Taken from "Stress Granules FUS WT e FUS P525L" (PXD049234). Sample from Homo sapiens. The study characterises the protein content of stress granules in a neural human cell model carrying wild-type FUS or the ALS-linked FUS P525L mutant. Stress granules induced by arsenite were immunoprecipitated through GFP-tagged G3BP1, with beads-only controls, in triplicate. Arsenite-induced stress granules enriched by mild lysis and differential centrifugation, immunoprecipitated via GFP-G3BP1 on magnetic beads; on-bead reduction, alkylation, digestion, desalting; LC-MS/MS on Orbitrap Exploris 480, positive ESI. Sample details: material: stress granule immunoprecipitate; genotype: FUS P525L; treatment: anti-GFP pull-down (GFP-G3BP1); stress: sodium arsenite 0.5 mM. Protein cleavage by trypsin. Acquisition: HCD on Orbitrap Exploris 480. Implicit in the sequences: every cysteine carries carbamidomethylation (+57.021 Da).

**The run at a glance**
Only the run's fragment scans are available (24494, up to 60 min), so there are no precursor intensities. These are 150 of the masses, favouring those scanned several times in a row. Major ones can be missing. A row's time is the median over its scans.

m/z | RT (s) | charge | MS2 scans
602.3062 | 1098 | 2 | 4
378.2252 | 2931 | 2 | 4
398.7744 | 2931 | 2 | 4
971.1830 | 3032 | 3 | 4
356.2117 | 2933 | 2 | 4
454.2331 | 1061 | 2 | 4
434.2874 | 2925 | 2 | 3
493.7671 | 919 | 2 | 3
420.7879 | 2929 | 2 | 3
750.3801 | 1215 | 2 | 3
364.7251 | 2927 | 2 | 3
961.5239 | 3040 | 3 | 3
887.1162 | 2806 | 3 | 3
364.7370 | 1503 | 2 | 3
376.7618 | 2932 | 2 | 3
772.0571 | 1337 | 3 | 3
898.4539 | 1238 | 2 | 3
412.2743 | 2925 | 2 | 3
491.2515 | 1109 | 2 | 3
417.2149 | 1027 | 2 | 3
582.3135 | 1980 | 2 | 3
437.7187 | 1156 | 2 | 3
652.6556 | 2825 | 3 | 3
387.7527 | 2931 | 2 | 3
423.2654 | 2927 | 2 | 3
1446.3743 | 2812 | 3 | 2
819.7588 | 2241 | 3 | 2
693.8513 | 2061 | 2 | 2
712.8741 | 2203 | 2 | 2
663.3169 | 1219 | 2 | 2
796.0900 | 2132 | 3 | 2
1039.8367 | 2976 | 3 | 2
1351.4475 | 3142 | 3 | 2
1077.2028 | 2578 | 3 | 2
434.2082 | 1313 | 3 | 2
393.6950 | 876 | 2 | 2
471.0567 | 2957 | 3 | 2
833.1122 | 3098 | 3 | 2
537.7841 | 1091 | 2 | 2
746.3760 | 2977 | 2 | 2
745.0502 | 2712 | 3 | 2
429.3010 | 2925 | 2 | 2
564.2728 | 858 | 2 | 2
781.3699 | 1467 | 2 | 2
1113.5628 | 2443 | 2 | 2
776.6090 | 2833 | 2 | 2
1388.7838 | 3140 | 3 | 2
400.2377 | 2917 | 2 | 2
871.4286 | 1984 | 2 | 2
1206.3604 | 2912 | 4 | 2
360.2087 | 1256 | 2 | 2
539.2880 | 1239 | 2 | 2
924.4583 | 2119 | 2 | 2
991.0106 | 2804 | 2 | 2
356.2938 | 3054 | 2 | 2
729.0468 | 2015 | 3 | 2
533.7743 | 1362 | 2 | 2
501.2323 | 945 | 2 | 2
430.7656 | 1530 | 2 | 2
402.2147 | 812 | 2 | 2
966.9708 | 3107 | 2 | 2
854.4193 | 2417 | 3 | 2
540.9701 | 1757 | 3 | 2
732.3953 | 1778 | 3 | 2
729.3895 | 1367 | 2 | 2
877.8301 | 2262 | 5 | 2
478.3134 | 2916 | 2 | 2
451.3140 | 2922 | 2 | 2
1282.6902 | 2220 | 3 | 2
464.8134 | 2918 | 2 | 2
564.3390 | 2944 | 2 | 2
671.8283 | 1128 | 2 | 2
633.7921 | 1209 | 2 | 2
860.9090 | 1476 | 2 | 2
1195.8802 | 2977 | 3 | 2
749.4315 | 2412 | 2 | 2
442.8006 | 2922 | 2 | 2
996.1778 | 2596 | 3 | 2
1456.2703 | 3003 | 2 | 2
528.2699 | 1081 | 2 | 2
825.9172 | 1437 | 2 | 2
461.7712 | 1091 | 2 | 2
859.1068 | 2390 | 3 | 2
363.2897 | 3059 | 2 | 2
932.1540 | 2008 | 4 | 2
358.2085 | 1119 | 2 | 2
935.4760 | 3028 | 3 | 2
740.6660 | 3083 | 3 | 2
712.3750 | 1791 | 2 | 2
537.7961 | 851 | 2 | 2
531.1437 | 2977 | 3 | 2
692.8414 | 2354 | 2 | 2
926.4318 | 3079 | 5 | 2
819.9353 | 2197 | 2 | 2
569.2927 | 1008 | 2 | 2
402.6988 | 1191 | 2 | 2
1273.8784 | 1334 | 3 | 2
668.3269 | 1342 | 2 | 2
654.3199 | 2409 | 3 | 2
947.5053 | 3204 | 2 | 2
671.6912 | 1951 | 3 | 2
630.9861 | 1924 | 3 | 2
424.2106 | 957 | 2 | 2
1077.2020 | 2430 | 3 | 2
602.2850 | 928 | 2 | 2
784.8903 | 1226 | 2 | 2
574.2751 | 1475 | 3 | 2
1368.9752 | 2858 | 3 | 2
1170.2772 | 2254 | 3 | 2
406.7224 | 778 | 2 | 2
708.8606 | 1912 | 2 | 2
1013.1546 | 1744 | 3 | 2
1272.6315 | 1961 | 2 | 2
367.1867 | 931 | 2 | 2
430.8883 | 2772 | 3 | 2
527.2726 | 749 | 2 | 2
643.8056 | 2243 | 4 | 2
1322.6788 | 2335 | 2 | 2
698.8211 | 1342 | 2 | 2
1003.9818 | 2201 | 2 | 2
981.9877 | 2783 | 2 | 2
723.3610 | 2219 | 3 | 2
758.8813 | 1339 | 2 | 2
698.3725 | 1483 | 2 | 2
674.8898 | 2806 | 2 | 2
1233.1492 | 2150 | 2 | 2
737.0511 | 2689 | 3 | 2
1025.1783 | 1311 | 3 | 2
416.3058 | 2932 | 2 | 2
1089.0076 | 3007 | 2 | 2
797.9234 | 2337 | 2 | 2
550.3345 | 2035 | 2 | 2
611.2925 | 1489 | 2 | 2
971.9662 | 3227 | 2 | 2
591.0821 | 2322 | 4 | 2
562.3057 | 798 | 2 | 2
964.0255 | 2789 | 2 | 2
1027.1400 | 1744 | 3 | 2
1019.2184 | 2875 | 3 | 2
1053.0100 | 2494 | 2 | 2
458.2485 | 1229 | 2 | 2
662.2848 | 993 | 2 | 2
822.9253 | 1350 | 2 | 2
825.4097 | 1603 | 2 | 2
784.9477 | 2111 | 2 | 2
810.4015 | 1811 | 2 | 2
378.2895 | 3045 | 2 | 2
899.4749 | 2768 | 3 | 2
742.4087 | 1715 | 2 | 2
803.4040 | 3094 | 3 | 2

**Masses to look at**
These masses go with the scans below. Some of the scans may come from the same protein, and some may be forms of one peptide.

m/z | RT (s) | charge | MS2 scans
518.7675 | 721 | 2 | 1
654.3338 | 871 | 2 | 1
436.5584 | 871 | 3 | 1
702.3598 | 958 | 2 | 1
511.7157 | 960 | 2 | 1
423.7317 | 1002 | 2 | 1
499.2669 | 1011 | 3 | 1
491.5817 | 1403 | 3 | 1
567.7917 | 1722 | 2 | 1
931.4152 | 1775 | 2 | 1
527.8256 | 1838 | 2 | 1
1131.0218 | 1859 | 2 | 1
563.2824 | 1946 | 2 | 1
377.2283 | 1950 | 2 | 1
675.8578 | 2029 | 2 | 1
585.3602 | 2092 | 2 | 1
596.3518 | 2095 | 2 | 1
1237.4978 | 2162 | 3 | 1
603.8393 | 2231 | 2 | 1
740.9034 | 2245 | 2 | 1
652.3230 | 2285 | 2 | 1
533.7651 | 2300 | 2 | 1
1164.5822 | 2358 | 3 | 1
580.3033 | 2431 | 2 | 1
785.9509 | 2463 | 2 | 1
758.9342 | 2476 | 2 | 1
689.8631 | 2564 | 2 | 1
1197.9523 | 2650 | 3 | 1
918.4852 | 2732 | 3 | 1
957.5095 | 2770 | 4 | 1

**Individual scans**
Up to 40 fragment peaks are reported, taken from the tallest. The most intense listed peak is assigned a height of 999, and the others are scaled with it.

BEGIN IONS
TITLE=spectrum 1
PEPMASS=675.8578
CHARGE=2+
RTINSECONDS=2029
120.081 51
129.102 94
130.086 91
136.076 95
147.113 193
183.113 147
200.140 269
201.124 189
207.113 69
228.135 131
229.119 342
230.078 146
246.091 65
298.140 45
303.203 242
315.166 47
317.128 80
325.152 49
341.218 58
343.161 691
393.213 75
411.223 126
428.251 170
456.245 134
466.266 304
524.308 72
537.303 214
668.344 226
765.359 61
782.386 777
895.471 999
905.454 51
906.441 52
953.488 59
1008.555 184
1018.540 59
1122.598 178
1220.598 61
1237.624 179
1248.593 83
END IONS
What it could be:
* LDNLLNMAYGVK - secure
Source protein: ELAV-like protein 3 (ELAVL3, Q14576) (or a close relative)
Fragment matches: 129.10 y1-H2O | 130.09 y1-NH3 | 136.08 imm(Y) | 147.11 y1 | 200.14 int(NL-CO) | 201.12 a2 | 228.14 int(NL) | 229.12 b2 | 230.08 int(DN) | 246.09 int(NM) | 303.20 y3 | 315.17 a3 | 317.13 int(NMA) | 325.15 b3-H2O | 341.22 int(NLL) | 343.16 b3 | 428.25 a4 | 456.25 b4 | 466.27 y4 | 537.30 y5 | 668.34 y6 | 765.36 y7-NH3 | 782.39 y7 | 895.47 y8 | 1008.56 y9 | 1122.60 y10 | 1220.60 y11-NH3 | 1237.62 y11

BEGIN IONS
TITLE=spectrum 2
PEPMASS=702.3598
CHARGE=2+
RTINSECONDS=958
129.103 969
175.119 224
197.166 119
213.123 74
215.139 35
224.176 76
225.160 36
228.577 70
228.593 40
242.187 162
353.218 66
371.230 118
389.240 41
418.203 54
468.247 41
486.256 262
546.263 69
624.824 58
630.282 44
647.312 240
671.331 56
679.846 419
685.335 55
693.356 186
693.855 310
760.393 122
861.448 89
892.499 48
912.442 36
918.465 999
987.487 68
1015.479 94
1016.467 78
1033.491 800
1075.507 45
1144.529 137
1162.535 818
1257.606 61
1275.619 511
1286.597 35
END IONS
What it could be:
* KLEN(+0.98)GTITQNER - secure
Source protein: Inositol 1,4,5-trisphosphate-gated calcium channel ITPR2 (ITPR2, Q14571)
Fragment matches: 175.12 y1 | 215.14 int(TI) | 224.18 b2-H2O | 225.16 b2-NH3 | 242.19 b2 | 353.22 b3-H2O | 371.23 b3 | 418.20 y3 | 468.25 b4-H2O | 486.26 b4 | 546.26 y4 | 630.28 y5-NH3 | 647.31 y5 | 693.36 precursor-H2O^2+ | 693.86 precursor-H2O^2+ isotope | 760.39 y6 | 861.45 y7 | 918.47 y8 | 1015.48 y9-H2O | 1016.47 y9-NH3 | 1033.49 y9 | 1144.53 y10-H2O | 1162.54 y10 | 1257.61 y11-H2O | 1275.62 y11

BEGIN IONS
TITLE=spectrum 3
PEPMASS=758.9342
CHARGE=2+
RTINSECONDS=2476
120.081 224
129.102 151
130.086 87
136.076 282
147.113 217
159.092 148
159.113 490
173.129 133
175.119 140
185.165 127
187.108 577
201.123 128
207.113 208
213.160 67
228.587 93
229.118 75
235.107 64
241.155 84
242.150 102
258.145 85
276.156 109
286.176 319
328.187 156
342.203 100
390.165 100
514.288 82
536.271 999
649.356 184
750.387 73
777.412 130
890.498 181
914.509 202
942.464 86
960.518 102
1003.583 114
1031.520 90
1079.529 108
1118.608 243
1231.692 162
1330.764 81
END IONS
What it could be:
* SVVLDLLQIPYEK - secure
Source protein: Inositol 1,4,5-trisphosphate-gated calcium channel ITPR2 (ITPR2, Q14571)
Fragment matches: 129.10 y1-H2O | 130.09 y1-NH3 | 136.08 imm(Y) | 147.11 y1 | 159.11 a2 | 185.17 int(VL-CO) | 187.11 b2 | 201.12 int(LD-CO) | 213.16 int(VL) | 229.12 int(LD) | 242.15 int(LQ) | 258.15 y2-H2O | 276.16 y2 | 286.18 b3 | 328.19 int(VLD) | 342.20 int(LDL) | 390.17 int(PYE) | 514.29 b5 | 536.27 y4 | 649.36 y5 | 777.41 y6 | 890.50 y7 | 1003.58 y8 | 1118.61 y9 | 1231.69 y10 | 1330.76 y11

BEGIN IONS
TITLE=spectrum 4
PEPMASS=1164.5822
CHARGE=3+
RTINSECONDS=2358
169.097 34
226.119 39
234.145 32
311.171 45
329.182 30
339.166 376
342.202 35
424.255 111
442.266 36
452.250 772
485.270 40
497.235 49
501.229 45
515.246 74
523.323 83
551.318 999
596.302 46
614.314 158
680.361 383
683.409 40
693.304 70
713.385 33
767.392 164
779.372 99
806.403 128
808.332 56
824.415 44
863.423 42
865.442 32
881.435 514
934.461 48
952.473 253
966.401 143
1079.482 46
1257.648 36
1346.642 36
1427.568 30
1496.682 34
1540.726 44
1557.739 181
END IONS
What it could be:
* VTQILGAMESQVGGGPAGPALPNGPLLGTN(+0.98)GATDDSK - probable
Source protein: ELAV-like protein 3 (ELAVL3, Q14576)
Fragment matches: 234.15 y2 | 311.17 b3-H2O | 329.18 b3 | 424.26 b4-H2O | 442.27 b4 | 683.41 b7 | 693.30 y7 | 779.37 y16^2+ | 808.33 y8 | 966.40 y10 | 1079.48 y11 | 1257.65 b12 | 1346.64 y14 | 1540.73 y16-NH3 | 1557.74 y16

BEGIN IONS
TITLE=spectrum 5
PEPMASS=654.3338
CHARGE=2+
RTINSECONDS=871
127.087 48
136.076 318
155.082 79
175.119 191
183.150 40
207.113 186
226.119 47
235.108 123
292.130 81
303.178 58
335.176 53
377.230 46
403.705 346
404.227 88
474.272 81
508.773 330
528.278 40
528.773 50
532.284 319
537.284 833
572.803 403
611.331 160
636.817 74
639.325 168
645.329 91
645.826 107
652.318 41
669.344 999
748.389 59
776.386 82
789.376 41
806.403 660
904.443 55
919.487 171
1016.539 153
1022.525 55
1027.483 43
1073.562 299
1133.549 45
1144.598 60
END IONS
What it could be:
* YAGPLHHQTQR - secure
Source protein: ELAV-like protein 3 (ELAVL3, Q14576)
Fragment matches: 127.09 int(GP-CO) | 136.08 imm(Y) | 155.08 int(GP) | 175.12 y1 | 207.11 a2 | 226.12 int(AGP) | 235.11 b2 | 292.13 b3 | 303.18 y2 | 335.18 y5^2+ | 403.71 y6^2+ | 404.23 y3 | 508.77 y8^2+ | 528.28 y9-H2O^2+ | 528.77 y9-NH3^2+ | 532.28 y4 | 537.28 y9^2+ | 572.80 y10^2+ | 611.33 a6 | 639.33 b6 | 645.33 precursor-H2O^2+ | 645.83 precursor-NH3^2+ | 652.32 y5-NH3 | 669.34 y5 | 748.39 a7 | 776.39 b7 | 789.38 y6-NH3 | 806.40 y6 | 904.44 b8 | 919.49 y7 | 1016.54 y8 | 1073.56 y9 | 1133.55 b10 | 1144.60 y10

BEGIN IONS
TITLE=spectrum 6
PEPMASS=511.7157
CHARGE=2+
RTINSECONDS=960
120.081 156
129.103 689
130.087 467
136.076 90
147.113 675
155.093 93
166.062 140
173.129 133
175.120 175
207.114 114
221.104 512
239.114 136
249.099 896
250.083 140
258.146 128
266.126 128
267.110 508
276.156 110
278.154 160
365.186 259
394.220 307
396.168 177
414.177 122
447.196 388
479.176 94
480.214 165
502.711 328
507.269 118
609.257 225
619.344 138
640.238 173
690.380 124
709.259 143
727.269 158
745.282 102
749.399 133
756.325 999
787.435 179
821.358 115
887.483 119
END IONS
What it could be:
* EHFEDSMK - secure
Source protein: Centrosomal protein POC5 (POC5, Q8NA72)
Fragment matches: 120.08 imm(F) | 129.10 y1-H2O | 130.09 y1-NH3 | 147.11 y1 | 239.11 a2 | 249.10 b2-H2O | 267.11 b2 | 278.15 y2 | 365.19 y3 | 396.17 b3-H2O | 414.18 b3 | 447.20 y7^2+ | 479.18 int(FEDS) | 480.21 y4 | 502.71 precursor-H2O^2+ | 609.26 y5 | 640.24 b5-H2O | 727.27 b6-H2O | 745.28 b6 | 756.33 y6

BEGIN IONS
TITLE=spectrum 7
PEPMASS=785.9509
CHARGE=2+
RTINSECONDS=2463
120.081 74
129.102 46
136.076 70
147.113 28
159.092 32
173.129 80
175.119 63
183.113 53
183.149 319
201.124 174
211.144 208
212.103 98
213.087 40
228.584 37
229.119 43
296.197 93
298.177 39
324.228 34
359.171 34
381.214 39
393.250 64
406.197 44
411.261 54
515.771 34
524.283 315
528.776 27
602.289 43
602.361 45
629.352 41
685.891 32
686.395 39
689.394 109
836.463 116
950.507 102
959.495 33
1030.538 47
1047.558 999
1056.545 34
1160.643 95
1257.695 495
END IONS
What it could be:
* ISLPLPNFSSLNLR - secure
Source protein: Vimentin (VIM, P08670)
Fragment matches: 120.08 imm(F) | 173.13 a2 | 175.12 y1 | 183.11 b2-H2O | 183.15 int(LP-CO) | 201.12 b2 | 211.14 int(LP) | 212.10 int(PN) | 296.20 b3-H2O | 298.18 int(SLP) | 324.23 int(LPL) | 359.17 int(PNF) | 393.25 b4-H2O | 411.26 b4 | 515.77 y9-NH3^2+ | 524.28 y9^2+ | 602.36 y5 | 629.35 y11^2+ | 685.89 y12^2+ | 686.40 y12^2+ isotope | 689.39 y6 | 836.46 y7 | 950.51 y8 | 1030.54 y9-NH3 | 1047.56 y9 | 1160.64 y10 | 1257.70 y11

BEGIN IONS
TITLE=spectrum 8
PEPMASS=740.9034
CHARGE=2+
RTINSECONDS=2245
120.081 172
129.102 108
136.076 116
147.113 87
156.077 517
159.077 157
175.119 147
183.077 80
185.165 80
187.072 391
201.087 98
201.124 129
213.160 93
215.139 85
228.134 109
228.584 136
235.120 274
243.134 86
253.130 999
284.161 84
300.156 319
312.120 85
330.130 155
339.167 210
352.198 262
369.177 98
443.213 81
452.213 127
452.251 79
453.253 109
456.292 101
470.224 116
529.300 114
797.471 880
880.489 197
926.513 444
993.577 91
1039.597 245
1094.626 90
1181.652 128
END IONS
What it could be:
* DALSTLTNTVIVPH - secure
Source protein: Plakophilin-4 (PKP4, Q99569)
Fragment matches: 156.08 y1 | 159.08 a2 | 185.17 int(VI-CO) | 187.07 b2 | 201.12 int(LS) | 213.16 int(VI) | 215.14 int(TL) | 235.12 y2-H2O | 253.13 y2 | 300.16 b3 | 352.20 y3 | 369.18 b4-H2O | 470.22 b5-H2O | 880.49 y8 | 993.58 y9 | 1094.63 y10 | 1181.65 y11

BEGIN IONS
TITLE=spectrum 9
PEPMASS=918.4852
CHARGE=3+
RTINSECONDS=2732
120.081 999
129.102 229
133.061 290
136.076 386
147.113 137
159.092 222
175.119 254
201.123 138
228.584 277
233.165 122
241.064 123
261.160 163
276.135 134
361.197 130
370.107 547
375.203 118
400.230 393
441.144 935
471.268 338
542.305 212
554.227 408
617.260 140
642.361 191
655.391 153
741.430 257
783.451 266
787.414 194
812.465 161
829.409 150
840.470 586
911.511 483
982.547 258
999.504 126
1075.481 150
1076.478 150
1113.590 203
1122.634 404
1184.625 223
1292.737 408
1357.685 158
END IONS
What it could be:
* FLNPAVVAPDAFDIVAMAAGGALAAPQR - secure
Source protein: Ras GTPase-activating-like protein IQGAP3 (IQGAP3, Q86VI3)
Fragment matches: 120.08 imm(F) | 175.12 y1 | 233.17 a2 | 261.16 b2 | 375.20 b3 | 400.23 y3 | 471.27 y4 | 542.31 y5 | 642.36 b6 | 655.39 y6 | 741.43 b7 | 783.45 y8 | 812.47 b8 | 840.47 y9 | 911.51 y10 | 982.55 y11 | 1113.59 y12 | 1184.63 y13 | 1357.69 b13

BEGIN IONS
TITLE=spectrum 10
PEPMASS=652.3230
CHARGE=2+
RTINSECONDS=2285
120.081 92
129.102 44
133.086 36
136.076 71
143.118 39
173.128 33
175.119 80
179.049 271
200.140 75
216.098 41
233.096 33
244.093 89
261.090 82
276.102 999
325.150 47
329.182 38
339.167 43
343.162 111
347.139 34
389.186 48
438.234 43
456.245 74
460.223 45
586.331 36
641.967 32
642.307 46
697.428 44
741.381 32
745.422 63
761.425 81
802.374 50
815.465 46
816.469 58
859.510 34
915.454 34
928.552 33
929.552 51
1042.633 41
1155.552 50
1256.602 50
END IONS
What it could be:
* ENVIMSQILPC - secure
Source protein: Serine/threonine-protein phosphatase 2A 65 kDa regulatory subunit A alpha isoform (PPP2R1A, P30153)
Fragment matches: 179.05 y1 | 216.10 a2 | 244.09 b2 | 276.10 y2 | 325.15 b3-H2O | 329.18 int(SQI) | 343.16 b3 | 347.14 int(MSQ) | 389.19 y3 | 438.23 b4-H2O | 456.25 b4 | 460.22 int(IMSQ) | 802.37 b7 | 915.45 b8

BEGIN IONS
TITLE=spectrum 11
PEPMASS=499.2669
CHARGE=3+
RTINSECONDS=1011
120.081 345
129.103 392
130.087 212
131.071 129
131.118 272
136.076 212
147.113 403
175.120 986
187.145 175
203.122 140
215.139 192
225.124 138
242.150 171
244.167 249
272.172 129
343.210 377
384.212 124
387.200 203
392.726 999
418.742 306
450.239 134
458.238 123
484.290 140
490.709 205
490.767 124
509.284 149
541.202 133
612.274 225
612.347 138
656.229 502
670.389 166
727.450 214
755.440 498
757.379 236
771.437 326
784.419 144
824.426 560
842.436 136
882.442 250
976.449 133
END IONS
What it could be:
* SAHTQSLTSVHSIK - probable
Source protein: Centrosomal protein POC5 (POC5, Q8NA72)
Fragment matches: 129.10 y1-H2O | 130.09 y1-NH3 | 147.11 y1 | 484.29 y4 | 612.27 b6 | 670.39 y6 | 771.44 y7

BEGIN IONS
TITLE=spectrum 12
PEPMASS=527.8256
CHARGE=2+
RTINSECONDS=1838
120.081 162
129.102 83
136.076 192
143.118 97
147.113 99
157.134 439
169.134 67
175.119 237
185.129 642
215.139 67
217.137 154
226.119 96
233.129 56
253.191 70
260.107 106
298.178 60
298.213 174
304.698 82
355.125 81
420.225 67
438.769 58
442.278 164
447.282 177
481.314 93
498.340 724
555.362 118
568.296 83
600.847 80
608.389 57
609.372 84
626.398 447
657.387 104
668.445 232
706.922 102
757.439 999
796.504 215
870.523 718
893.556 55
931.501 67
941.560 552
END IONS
What it could be:
* IAIMQPILR - secure
Source protein: Inositol 1,4,5-trisphosphate-gated calcium channel ITPR2 (ITPR2, Q14571)
Fragment matches: 157.13 a2 | 175.12 y1 | 185.13 b2 | 226.12 int(QP) | 260.11 int(MQ) | 298.21 b3 | 481.31 y4-NH3 | 498.34 y4 | 609.37 y5-NH3 | 626.40 y5 | 757.44 y6 | 870.52 y7 | 941.56 y8

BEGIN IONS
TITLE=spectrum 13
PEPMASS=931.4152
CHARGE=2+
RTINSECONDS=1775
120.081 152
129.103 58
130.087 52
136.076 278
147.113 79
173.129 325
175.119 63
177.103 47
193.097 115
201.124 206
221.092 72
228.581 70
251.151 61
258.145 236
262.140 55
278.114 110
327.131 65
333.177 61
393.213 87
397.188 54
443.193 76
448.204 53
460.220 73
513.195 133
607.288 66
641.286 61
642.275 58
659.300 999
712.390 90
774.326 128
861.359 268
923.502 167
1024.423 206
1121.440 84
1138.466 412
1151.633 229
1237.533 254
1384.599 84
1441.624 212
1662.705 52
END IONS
What it could be:
* SLGYGFVNYSDPNDADK - secure
Source protein: ELAV-like protein 3 (ELAVL3, Q14576)
Fragment matches: 120.08 imm(F) | 129.10 y1-H2O | 130.09 y1-NH3 | 136.08 imm(Y) | 147.11 y1 | 173.13 a2 | 193.10 int(GY-CO) | 201.12 b2 | 221.09 int(GY) | 258.15 b3 | 262.14 y2 | 278.11 int(NY) | 327.13 int(DPN) | 333.18 y3 | 448.20 y4 | 460.22 b5-H2O | 513.20 int(PNDAD) | 607.29 b6-H2O | 641.29 y6-H2O | 642.28 y6-NH3 | 659.30 y6 | 774.33 y7 | 861.36 y8 | 1024.42 y9 | 1121.44 y10-NH3 | 1138.47 y10 | 1237.53 y11 | 1384.60 y12 | 1441.62 y13

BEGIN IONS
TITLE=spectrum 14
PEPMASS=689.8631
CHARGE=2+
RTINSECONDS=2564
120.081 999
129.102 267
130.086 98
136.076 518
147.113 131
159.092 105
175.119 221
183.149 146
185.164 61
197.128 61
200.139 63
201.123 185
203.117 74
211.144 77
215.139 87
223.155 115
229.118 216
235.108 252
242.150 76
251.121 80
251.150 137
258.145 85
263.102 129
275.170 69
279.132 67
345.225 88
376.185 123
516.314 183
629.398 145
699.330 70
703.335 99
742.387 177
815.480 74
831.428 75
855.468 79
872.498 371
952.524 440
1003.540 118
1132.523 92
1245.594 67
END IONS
What it could be:
* LDFMGWLGAIQK - secure
Source protein: Arf-GAP with Rho-GAP domain, ANK repeat and PH domain-containing protein 1 (ARAP1, Q96P48)
Fragment matches: 120.08 imm(F) | 129.10 y1-H2O | 130.09 y1-NH3 | 147.11 y1 | 159.09 imm(W) | 201.12 a2 | 229.12 b2 | 235.11 int(DF-CO) | 242.15 int(IQ) | 258.15 y2-NH3 | 263.10 int(DF) | 275.17 y2 | 376.19 b3 | 516.31 y5 | 629.40 y6 | 815.48 y7 | 855.47 y8-NH3 | 872.50 y8 | 1003.54 y9

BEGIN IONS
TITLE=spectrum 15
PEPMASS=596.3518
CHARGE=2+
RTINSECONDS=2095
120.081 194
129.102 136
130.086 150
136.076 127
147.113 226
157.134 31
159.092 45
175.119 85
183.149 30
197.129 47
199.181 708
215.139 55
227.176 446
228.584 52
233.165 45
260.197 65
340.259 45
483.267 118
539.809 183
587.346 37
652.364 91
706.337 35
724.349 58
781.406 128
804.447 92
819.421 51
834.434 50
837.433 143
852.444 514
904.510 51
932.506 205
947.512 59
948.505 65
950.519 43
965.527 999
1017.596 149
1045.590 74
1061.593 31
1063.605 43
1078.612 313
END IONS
What it could be:
* ILLAELEQLK with a sodium ion in place of a proton (+21.982 Da); the site is not settled - probable
Source protein: Vimentin (VIM, P08670)
Fragment matches: 129.10 y1-H2O | 130.09 y1-NH3 | 147.11 y1 | 199.18 a2 | 227.18 b2 | 260.20 y2 | 340.26 b3 | 483.27 y8^2+ | 539.81 y9^2+ | 587.35 precursor-H2O^2+ | 781.41 y6 | 804.45 b7 | 834.43 y7-H2O | 852.44 y7 | 904.51 a8 | 932.51 b8 | 947.51 y8-H2O | 948.51 y8-NH3 | 965.53 y8 | 1017.60 a9 | 1045.59 b9 | 1061.59 y9-NH3 | 1078.61 y9

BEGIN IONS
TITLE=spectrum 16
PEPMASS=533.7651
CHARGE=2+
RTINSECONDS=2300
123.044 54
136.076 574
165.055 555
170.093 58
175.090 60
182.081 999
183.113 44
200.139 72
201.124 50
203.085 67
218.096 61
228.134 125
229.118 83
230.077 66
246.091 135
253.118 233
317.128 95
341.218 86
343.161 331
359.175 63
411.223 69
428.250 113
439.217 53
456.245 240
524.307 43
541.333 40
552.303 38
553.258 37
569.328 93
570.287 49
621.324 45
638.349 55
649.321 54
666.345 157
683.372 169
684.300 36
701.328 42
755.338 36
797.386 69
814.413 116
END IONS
Compared with scan 1, the neutral mass is about 284.19 Da lighter. The peaks in common include that scan's b2, b3 and b4. Moved by the same mass: that scan's y4 to 182.08 (y1 here), y5 to 253.12 (y2 here).
What it could be:
* LDNLLNMAY - secure
Source protein: ELAV-like protein 3 (ELAVL3, Q14576) (or a close relative)
Fragment matches: 136.08 imm(Y) | 175.09 int(MA-CO) | 182.08 y1 | 200.14 int(NL-CO) | 201.12 a2 | 203.09 int(MA) | 218.10 int(NM-CO) | 228.13 int(NL) | 229.12 b2 | 230.08 int(DN) | 246.09 int(NM) | 253.12 y2 | 317.13 int(NMA) | 341.22 int(NLL) | 343.16 b3 | 359.18 int(LNM) | 428.25 a4 | 439.22 b4-NH3 | 456.25 b4 | 541.33 a5 | 552.30 b5-NH3 | 569.33 b5 | 666.35 b6-NH3 | 683.37 b6 | 797.39 b7-NH3 | 814.41 b7

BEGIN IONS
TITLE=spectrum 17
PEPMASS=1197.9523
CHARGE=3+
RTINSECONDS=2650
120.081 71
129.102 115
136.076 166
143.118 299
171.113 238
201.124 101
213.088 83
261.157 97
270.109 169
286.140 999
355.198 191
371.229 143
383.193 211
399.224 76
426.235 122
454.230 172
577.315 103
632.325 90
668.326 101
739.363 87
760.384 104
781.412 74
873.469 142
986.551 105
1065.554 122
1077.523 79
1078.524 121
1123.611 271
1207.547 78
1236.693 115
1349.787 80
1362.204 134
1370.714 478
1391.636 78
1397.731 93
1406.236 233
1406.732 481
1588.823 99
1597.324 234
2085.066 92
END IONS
What it could be:
* GIDLPDGIAPSSASIINSQNEYLIHLLQELENK - probable
Source protein: Centrosomal protein of 290 kDa (CEP290, O15078)
Fragment matches: 129.10 y1-H2O | 136.08 imm(Y) | 143.12 a2 | 171.11 b2 | 201.12 int(SI) | 213.09 int(PD) | 261.16 y2 | 270.11 int(PDG) | 286.14 b3 | 371.23 a4 | 383.19 int(LPDG) | 399.22 b4 | 454.23 int(PDGIA) | 632.33 y5 | 668.33 b7 | 760.38 y6 | 781.41 b8 | 873.47 y7 | 986.55 y8 | 1123.61 y9 | 1236.69 y10 | 1349.79 y11 | 1362.20 y24-NH3^2+ | 1370.71 y24^2+ | 1406.24 y25^2+ | 1406.73 y25^2+ isotope | 1588.82 y29-NH3^2+ | 1597.32 y29^2+ | 2085.07 y17

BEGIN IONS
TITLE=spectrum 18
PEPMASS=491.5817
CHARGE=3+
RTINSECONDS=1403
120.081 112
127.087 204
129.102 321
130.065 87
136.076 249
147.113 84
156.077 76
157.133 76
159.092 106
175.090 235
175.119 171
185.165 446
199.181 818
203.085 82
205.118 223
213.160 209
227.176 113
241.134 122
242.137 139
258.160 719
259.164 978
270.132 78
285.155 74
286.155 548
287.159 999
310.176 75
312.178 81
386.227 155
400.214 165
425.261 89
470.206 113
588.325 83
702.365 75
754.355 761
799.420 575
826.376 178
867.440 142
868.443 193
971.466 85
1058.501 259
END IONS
What it could be:
* VLAMSGDPNYLHR - secure
Source protein: Serine/threonine-protein phosphatase 2A 65 kDa regulatory subunit A alpha isoform (PPP2R1A, P30153)
Fragment matches: 136.08 imm(Y) | 175.12 y1 | 185.17 a2 | 213.16 b2 | 286.16 y4-NH3^2+ | 312.18 y2 | 400.21 y6^2+ | 425.26 y3 | 588.33 y4 | 702.37 y5 | 799.42 y6 | 971.47 y8 | 1058.50 y9

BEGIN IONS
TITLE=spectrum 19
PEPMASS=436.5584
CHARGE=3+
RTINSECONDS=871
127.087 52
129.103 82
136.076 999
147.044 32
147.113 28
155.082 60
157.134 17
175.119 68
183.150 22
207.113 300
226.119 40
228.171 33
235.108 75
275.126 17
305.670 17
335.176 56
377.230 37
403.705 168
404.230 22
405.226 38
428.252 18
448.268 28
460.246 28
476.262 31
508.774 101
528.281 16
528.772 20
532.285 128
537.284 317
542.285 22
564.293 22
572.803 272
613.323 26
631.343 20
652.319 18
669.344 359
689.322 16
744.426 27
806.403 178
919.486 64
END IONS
Same neutral mass as scan 5, in a different charge state and at about the same time. Recurring here: scan 5's y5, y5^2+, y6, y6^2+, y7, y8^2+, y9^2+ and y10^2+.
What it could be:
* YAGPLHHQTQR - secure
Source protein: ELAV-like protein 3 (ELAVL3, Q14576)
Fragment matches: 127.09 int(GP-CO) | 136.08 imm(Y) | 155.08 int(GP) | 175.12 y1 | 207.11 a2 | 226.12 int(AGP) | 235.11 b2 | 275.13 int(HH) | 335.18 y5^2+ | 403.71 y6^2+ | 404.23 y3 | 405.23 int(GPLH) | 460.25 y7^2+ | 508.77 y8^2+ | 528.28 y9-H2O^2+ | 528.77 y9-NH3^2+ | 532.29 y4 | 537.28 y9^2+ | 564.29 y10-NH3^2+ | 572.80 y10^2+ | 613.32 int(PLHHQ) | 652.32 y5-NH3 | 669.34 y5 | 806.40 y6 | 919.49 y7

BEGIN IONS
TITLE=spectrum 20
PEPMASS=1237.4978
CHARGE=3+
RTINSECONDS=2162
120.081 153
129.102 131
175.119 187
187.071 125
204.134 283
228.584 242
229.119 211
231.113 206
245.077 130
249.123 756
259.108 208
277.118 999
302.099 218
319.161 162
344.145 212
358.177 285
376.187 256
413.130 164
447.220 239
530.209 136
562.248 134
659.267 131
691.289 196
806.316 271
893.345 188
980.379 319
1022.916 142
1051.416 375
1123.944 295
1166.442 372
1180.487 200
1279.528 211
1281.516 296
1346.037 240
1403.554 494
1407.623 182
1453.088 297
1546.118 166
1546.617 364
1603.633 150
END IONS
What it could be:
* EFVEDGEVDESDISDFEDMDKLDASSDEDQDGK - secure
Source protein: Protein MAK16 homolog (MAK16, Q9BXY0)
Fragment matches: 120.08 imm(F) | 129.10 y1-H2O | 187.07 int(GE) | 204.13 y2 | 229.12 int(VE) | 245.08 int(ED) | 249.12 a2 | 259.11 b2-H2O | 277.12 b2 | 302.10 int(EDG) | 319.16 y3 | 344.15 int(VED) | 358.18 b3-H2O | 376.19 b3 | 447.22 y4 | 562.25 y5 | 659.27 b6-H2O | 691.29 y6 | 806.32 b7 | 893.35 y8 | 980.38 y9 | 1022.92 y18^2+ | 1051.42 y10 | 1123.94 y20^2+ | 1166.44 y11 | 1180.49 y21^2+ | 1279.53 y12 | 1281.52 y23^2+ | 1346.04 y24^2+ | 1403.55 y25^2+ | 1407.62 y13 | 1453.09 b26^2+ | 1546.12 y28^2+ | 1546.62 y28^2+ isotope | 1603.63 y29^2+

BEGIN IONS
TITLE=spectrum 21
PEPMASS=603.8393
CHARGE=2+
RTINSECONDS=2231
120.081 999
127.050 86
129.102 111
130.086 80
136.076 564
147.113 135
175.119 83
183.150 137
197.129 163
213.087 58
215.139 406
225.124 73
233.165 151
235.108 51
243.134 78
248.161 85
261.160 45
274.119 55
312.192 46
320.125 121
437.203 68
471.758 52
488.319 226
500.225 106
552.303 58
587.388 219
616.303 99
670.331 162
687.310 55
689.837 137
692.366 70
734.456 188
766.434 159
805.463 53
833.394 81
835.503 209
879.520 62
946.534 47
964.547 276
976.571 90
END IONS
What it could be:
* EIETFVSLLR - secure
Source protein: Inositol 1,4,5-trisphosphate-gated calcium channel ITPR2 (ITPR2, Q14571)
Fragment matches: 120.08 imm(F) | 175.12 y1 | 215.14 a2 | 225.12 b2-H2O | 243.13 b2 | 488.32 y4 | 587.39 y5 | 734.46 y6 | 835.50 y7 | 946.53 y8-H2O | 964.55 y8
Probably mixed in: HSQFIGYPITLYLEK, 3+, precursor 603.66. Ions: 147.11 y1 | 500.23 b4 | 552.30 y4 | 670.33 b6 | 766.43 y6 | 833.39 b7 | 879.52 y7 | 976.57 y8

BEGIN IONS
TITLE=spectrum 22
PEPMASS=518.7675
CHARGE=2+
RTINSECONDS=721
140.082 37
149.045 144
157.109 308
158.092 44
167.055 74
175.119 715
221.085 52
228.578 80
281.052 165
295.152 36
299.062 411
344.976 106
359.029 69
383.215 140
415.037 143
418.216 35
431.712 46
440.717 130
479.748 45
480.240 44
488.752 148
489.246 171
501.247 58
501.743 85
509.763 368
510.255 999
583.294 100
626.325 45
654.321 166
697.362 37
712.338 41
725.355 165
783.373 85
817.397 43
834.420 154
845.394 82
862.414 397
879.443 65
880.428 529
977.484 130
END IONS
What it could be:
* RPAEAEAHR - secure
Source protein: Flotillin-2 (FLOT2, Q14254)
Fragment matches: 157.11 y1-H2O | 158.09 y1-NH3 | 175.12 y1 | 295.15 y2-NH3 | 383.22 y3 | 431.71 b8^2+ | 440.72 y8^2+ | 509.76 precursor-H2O^2+ | 510.26 precursor-NH3^2+ | 583.29 y5 | 626.33 a6 | 654.32 b6 | 697.36 a7 | 712.34 y6 | 725.36 b7 | 783.37 y7 | 834.42 a8 | 845.39 b8-NH3 | 862.41 b8 | 880.43 y8

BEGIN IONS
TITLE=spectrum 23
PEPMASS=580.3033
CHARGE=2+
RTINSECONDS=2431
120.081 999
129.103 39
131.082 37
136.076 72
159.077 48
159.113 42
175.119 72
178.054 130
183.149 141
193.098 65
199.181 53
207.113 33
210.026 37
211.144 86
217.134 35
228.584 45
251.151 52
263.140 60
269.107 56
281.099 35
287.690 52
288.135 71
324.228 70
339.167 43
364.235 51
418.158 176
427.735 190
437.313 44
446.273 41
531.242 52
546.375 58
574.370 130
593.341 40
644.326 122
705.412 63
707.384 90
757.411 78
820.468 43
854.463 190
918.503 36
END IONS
What it could be:
* ASFPILLHMM - secure
Source protein: Inositol 1,4,5-trisphosphate-gated calcium channel ITPR2 (ITPR2, Q14571)
Fragment matches: 120.08 imm(F) | 131.08 a2 | 159.08 b2 | 183.15 int(PI-CO) | 211.14 int(PI) | 251.15 int(LH) | 269.11 int(HM) | 281.10 y2 | 288.14 b3-H2O | 324.23 int(PIL) | 364.24 int(LLH) | 418.16 y3 | 427.74 y7^2+ | 437.31 int(PILL) | 531.24 y4 | 574.37 int(PILLH) | 644.33 y5 | 705.41 int(PILLHM) | 757.41 y6 | 854.46 y7

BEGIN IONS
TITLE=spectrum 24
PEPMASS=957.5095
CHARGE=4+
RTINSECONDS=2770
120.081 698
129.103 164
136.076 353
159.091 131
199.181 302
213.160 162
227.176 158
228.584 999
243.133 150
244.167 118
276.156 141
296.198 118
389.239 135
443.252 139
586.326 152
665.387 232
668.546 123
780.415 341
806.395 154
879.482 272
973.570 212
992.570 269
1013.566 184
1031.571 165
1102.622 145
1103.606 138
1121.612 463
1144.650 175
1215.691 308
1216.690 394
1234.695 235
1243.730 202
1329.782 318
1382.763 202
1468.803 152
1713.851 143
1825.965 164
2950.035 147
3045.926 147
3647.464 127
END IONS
What it could be:
* LISLEQLSFLVLDEADTLLDESFLELVDYILEK with an M+1 precursor - probable
Source protein: Probable ATP-dependent RNA helicase DDX28 (DDX28, Q9NUL7)
Fragment matches: 120.08 imm(F) | 129.10 y1-H2O | 136.08 imm(Y) | 199.18 a2 | 213.16 int(LV) | 227.18 b2 | 243.13 int(LE) | 276.16 y2 | 296.20 b3-H2O | 389.24 y3 | 443.25 int(ISLE) | 665.39 y5 | 780.42 y6 | 879.48 y7 | 992.57 y8 | 1013.57 b9-H2O | 1031.57 b9 | 1103.61 y9-H2O | 1121.61 y9 | 1216.69 y10-H2O | 1234.70 y10 | 1243.73 b11 | 1468.80 y12 | 1825.97 y15

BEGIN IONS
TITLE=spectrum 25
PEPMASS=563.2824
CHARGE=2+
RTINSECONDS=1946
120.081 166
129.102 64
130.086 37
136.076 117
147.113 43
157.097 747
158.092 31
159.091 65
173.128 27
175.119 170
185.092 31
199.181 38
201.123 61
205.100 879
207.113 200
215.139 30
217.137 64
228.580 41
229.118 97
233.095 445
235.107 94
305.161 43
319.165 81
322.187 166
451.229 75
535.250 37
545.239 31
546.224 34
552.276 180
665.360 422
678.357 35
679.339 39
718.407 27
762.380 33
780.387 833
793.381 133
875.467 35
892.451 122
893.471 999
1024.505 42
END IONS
What it could be:
* TMIDLTEFR - secure
Source protein: Centrosomal protein of 290 kDa (CEP290, O15078)
Fragment matches: 120.08 imm(F) | 158.09 y1-NH3 | 175.12 y1 | 201.12 int(ID-CO) | 205.10 a2 | 215.14 int(LT) | 229.12 int(ID) | 233.10 b2 | 305.16 y2-NH3 | 322.19 y2 | 451.23 y3 | 535.25 y4-NH3 | 552.28 y4 | 665.36 y5 | 762.38 y6-H2O | 780.39 y6 | 875.47 y7-H2O | 893.47 y7 | 1024.51 y8

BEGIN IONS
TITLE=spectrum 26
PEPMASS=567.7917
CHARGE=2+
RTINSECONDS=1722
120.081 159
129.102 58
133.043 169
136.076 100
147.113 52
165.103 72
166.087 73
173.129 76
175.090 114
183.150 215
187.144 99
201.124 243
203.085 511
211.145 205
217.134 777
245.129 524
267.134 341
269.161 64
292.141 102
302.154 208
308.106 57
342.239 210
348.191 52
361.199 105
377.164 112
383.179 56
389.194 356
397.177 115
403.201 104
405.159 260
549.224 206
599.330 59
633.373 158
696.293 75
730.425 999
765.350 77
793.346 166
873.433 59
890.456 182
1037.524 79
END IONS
What it could be:
* PFCPPGHPLL - probable
Fragment matches: 120.08 imm(F) | 133.04 imm(C(cam)) | 183.15 int(PL-CO) | 211.15 int(PL) | 217.13 a2 | 245.13 b2 | 292.14 int(PGH) | 308.11 int(FC) | 342.24 y3 | 377.16 a3 | 389.19 int(PPGH) | 397.18 b7^2+ | 405.16 b3 | 599.33 int(PPGHPL) | 633.37 y6 | 730.43 y7 | 765.35 a7 | 793.35 b7 | 890.46 y8 | 1037.52 y9

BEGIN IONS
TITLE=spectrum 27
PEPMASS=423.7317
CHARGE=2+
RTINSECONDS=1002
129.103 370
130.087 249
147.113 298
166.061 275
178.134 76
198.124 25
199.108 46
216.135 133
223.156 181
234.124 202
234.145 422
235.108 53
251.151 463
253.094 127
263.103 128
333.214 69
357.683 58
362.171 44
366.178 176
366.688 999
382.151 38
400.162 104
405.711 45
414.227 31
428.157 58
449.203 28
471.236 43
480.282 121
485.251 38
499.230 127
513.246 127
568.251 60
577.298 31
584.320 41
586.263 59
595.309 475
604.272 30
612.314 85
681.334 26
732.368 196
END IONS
What it could be:
* LHDFVSK with an M+1 precursor - probable
Source protein: Rac GTPase-activating protein 1 (RACGAP1, Q9H0H5)
Fragment matches: 129.10 y1-H2O | 130.09 y1-NH3 | 147.11 y1 | 216.14 y2-H2O | 223.16 a2 | 234.15 y2 | 235.11 int(DF-CO) | 251.15 b2 | 253.09 int(HD) | 263.10 int(DF) | 333.21 y3 | 357.68 y6-H2O^2+ | 362.17 int(DFV) | 366.18 b3 | 366.69 y6^2+ | 400.16 int(HDF) | 414.23 precursor-H2O^2+ | 449.20 int(DFVS) | 480.28 y4 | 485.25 a4 | 499.23 int(HDFV) | 513.25 b4 | 577.30 y5-H2O | 584.32 a5 | 595.31 y5 | 612.31 b5 | 681.33 b6-H2O | 732.37 y6

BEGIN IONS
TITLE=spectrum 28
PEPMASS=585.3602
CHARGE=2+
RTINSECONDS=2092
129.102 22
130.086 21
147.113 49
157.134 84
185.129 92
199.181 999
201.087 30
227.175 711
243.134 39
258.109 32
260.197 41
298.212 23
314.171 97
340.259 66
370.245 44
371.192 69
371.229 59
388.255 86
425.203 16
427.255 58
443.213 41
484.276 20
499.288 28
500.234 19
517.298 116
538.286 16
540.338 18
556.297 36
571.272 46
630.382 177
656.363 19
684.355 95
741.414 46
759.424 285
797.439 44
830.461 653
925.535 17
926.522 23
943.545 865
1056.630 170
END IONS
Compared with scan 15, this peptide measures about 21.98 Da lighter. Shared peaks include scan 15's b2, b3, y1 and y2. Shifted by that mass: scan 15's y6 to 759.42, y7 to 830.46, y8 to 943.55, y9 to 1056.63.
What it could be:
* ILLAELEQLK - secure
Source protein: Vimentin (VIM, P08670)
Fragment matches: 129.10 y1-H2O | 130.09 y1-NH3 | 147.11 y1 | 157.13 int(LA-CO) | 185.13 int(LA) | 199.18 a2 | 201.09 int(AE) | 227.18 b2 | 243.13 int(EL) | 258.11 int(EQ) | 260.20 y2 | 298.21 int(LLA) | 314.17 int(LAE) | 340.26 b3 | 370.25 y3-H2O | 371.19 int(LEQ) | 371.23 y3-NH3 | 388.26 y3 | 427.26 int(LLAE) | 443.21 int(AELE) | 484.28 int(LEQL) | 499.29 y4-H2O | 500.23 int(ELEQ) | 517.30 y4 | 540.34 b5 | 630.38 y5 | 741.41 y6-H2O | 759.42 y6 | 830.46 y7 | 925.54 y8-H2O | 926.52 y8-NH3 | 943.55 y8 | 1056.63 y9

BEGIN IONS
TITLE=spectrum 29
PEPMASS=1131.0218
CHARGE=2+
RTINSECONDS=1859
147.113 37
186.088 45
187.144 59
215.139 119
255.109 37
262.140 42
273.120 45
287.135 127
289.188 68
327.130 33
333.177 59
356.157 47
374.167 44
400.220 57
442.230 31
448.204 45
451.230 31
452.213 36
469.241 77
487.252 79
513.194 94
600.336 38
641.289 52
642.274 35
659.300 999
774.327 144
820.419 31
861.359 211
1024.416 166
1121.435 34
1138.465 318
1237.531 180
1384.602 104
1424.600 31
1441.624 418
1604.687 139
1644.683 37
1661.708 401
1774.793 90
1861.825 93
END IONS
Against scan 13, the neutral mass is about 399.21 Da heavier. Shared peaks include scan 13's y6, y7, y8, y9, y10, y11, y12 and y13. Shifted by that mass: scan 13's b2 to 600.34 (b6 here).
What it could be:
* ITGQSLGYGFVNYSDPNDADK - secure
Source protein: ELAV-like protein 3 (ELAVL3, Q14576)
Fragment matches: 147.11 y1 | 186.09 int(GQ) | 187.14 a2 | 215.14 b2 | 255.11 int(GQS-H2O) | 262.14 y2 | 273.12 int(GQS) | 287.14 int(TGQ) | 327.13 int(DPN) | 333.18 y3 | 374.17 int(TGQS) | 400.22 b4 | 448.20 y4 | 469.24 b5-H2O | 487.25 b5 | 513.19 int(PNDAD) | 600.34 b6 | 641.29 y6-H2O | 642.27 y6-NH3 | 659.30 y6 | 774.33 y7 | 820.42 b8 | 861.36 y8 | 1024.42 y9 | 1121.44 y10-NH3 | 1138.47 y10 | 1237.53 y11 | 1384.60 y12 | 1424.60 y13-NH3 | 1441.62 y13 | 1604.69 y14 | 1644.68 y15-NH3 | 1661.71 y15 | 1774.79 y16 | 1861.83 y17

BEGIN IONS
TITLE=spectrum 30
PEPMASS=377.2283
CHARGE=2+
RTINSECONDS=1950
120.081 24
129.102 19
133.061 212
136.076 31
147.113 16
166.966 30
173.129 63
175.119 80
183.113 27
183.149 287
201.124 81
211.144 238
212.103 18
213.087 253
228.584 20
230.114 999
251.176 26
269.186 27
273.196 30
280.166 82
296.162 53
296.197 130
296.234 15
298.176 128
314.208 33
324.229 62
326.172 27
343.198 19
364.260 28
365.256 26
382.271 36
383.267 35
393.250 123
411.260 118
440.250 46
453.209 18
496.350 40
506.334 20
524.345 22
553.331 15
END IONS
Against scan 7, this peptide measures about 817.45 Da lighter. The peaks in common include that scan's b2 and b4. Shifted by that mass: that scan's y8 to 133.06 (y1 here), y9 to 230.11 (y2 here), y10 to 343.20 (y3 here), y11 to 440.25 (y4 here).
What it could be:
* ISLPLPN - secure
Source protein: Vimentin (VIM, P08670) (or a close relative)
Fragment matches: 133.06 y1 | 173.13 a2 | 183.11 b2-H2O | 183.15 int(LP-CO) | 201.12 b2 | 211.14 int(LP) | 212.10 y2-H2O | 213.09 y2-NH3 | 230.11 y2 | 280.17 int(SLP-H2O) | 296.20 b3-H2O | 298.18 int(SLP) | 314.21 b3 | 324.23 int(LPL) | 326.17 y3-NH3 | 343.20 y3 | 383.27 a4 | 393.25 b4-H2O | 411.26 b4 | 440.25 y4 | 496.35 a5 | 506.33 b5-H2O | 524.35 b5 | 553.33 y5

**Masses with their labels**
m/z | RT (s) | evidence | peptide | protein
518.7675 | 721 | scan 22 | RPAEAEAHR | FLOT2
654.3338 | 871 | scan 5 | YAGPLHHQTQR | ELAVL3
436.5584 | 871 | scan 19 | YAGPLHHQTQR | ELAVL3
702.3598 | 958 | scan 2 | KLEN(+0.98)GTITQNER | ITPR2
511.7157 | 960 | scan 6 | EHFEDSMK | POC5
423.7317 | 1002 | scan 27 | LHDFVSK with an M+1 precursor | RACGAP1
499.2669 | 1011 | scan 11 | SAHTQSLTSVHSIK | POC5
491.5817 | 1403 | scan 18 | VLAMSGDPNYLHR | PPP2R1A
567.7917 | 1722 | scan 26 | PFCPPGHPLL | -
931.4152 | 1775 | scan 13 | SLGYGFVNYSDPNDADK | ELAVL3
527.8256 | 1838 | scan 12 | IAIMQPILR | ITPR2
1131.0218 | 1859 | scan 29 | ITGQSLGYGFVNYSDPNDADK | ELAVL3
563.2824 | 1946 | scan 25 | TMIDLTEFR | CEP290
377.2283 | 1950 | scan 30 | ISLPLPN | VIM (or a close relative)
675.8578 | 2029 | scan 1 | LDNLLNMAYGVK | ELAVL3 (or a close relative)
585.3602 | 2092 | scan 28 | ILLAELEQLK | VIM
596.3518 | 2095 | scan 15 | ILLAELEQLK plus a sodium ion in place of a proton (+21.982 Da), site not determined | VIM
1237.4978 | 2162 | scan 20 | EFVEDGEVDESDISDFEDMDKLDASSDEDQDGK | MAK16
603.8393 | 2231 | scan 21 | EIETFVSLLR | ITPR2
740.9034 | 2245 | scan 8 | DALSTLTNTVIVPH | PKP4
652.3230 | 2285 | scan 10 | ENVIMSQILPC | PPP2R1A
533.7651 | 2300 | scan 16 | LDNLLNMAY | ELAVL3 (or a close relative)
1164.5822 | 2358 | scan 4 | VTQILGAMESQVGGGPAGPALPNGPLLGTN(+0.98)GATDDSK | ELAVL3
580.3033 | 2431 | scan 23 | ASFPILLHMM | ITPR2
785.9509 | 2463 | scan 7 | ISLPLPNFSSLNLR | VIM
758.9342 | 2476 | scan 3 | SVVLDLLQIPYEK | ITPR2
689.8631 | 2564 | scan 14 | LDFMGWLGAIQK | ARAP1
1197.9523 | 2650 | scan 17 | GIDLPDGIAPSSASIINSQNEYLIHLLQELENK | CEP290
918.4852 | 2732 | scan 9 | FLNPAVVAPDAFDIVAMAAGGALAAPQR | IQGAP3
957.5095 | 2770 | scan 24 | LISLEQLSFLVLDEADTLLDESFLELVDYILEK with an M+1 precursor | DDX28

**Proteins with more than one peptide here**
- Scans 1, 4, 5, 13, 16, 19 and 29: 6 peptides of ELAV-like protein 3 (ELAVL3, Q14576). These scans cover residues 2-38, 75-95, 226-236 and 239-250 of its 367 residues. 2 of the peptides could also come from a close relative.
- Scans 2, 3, 12, 21 and 23: 5 peptides of Inositol 1,4,5-trisphosphate-gated calcium channel ITPR2 (ITPR2, Q14571). These scans cover residues 458-469, 614-623, 1214-1226, 1350-1359 and 1915-1923 of its 2701 residues.
- Scans 6 and 11: 2 peptides of Centrosomal protein POC5 (POC5, Q8NA72). These scans cover residues 345-352 and 559-572 of its 575 residues.
- Scans 7, 15, 28 and 30: 3 peptides of Vimentin (VIM, P08670). These scans cover residues 130-139 and 411-424 of its 466 residues. 1 of the peptides could also come from a close relative.
- Scans 10 and 18: 2 peptides of Serine/threonine-protein phosphatase 2A 65 kDa regulatory subunit A alpha isoform (PPP2R1A, P30153). These scans cover residues 319-329 and 486-498 of its 589 residues.
- Scans 17 and 25: 2 peptides of Centrosomal protein of 290 kDa (CEP290, O15078). These scans cover residues 513-521 and 762-794 of its 2479 residues.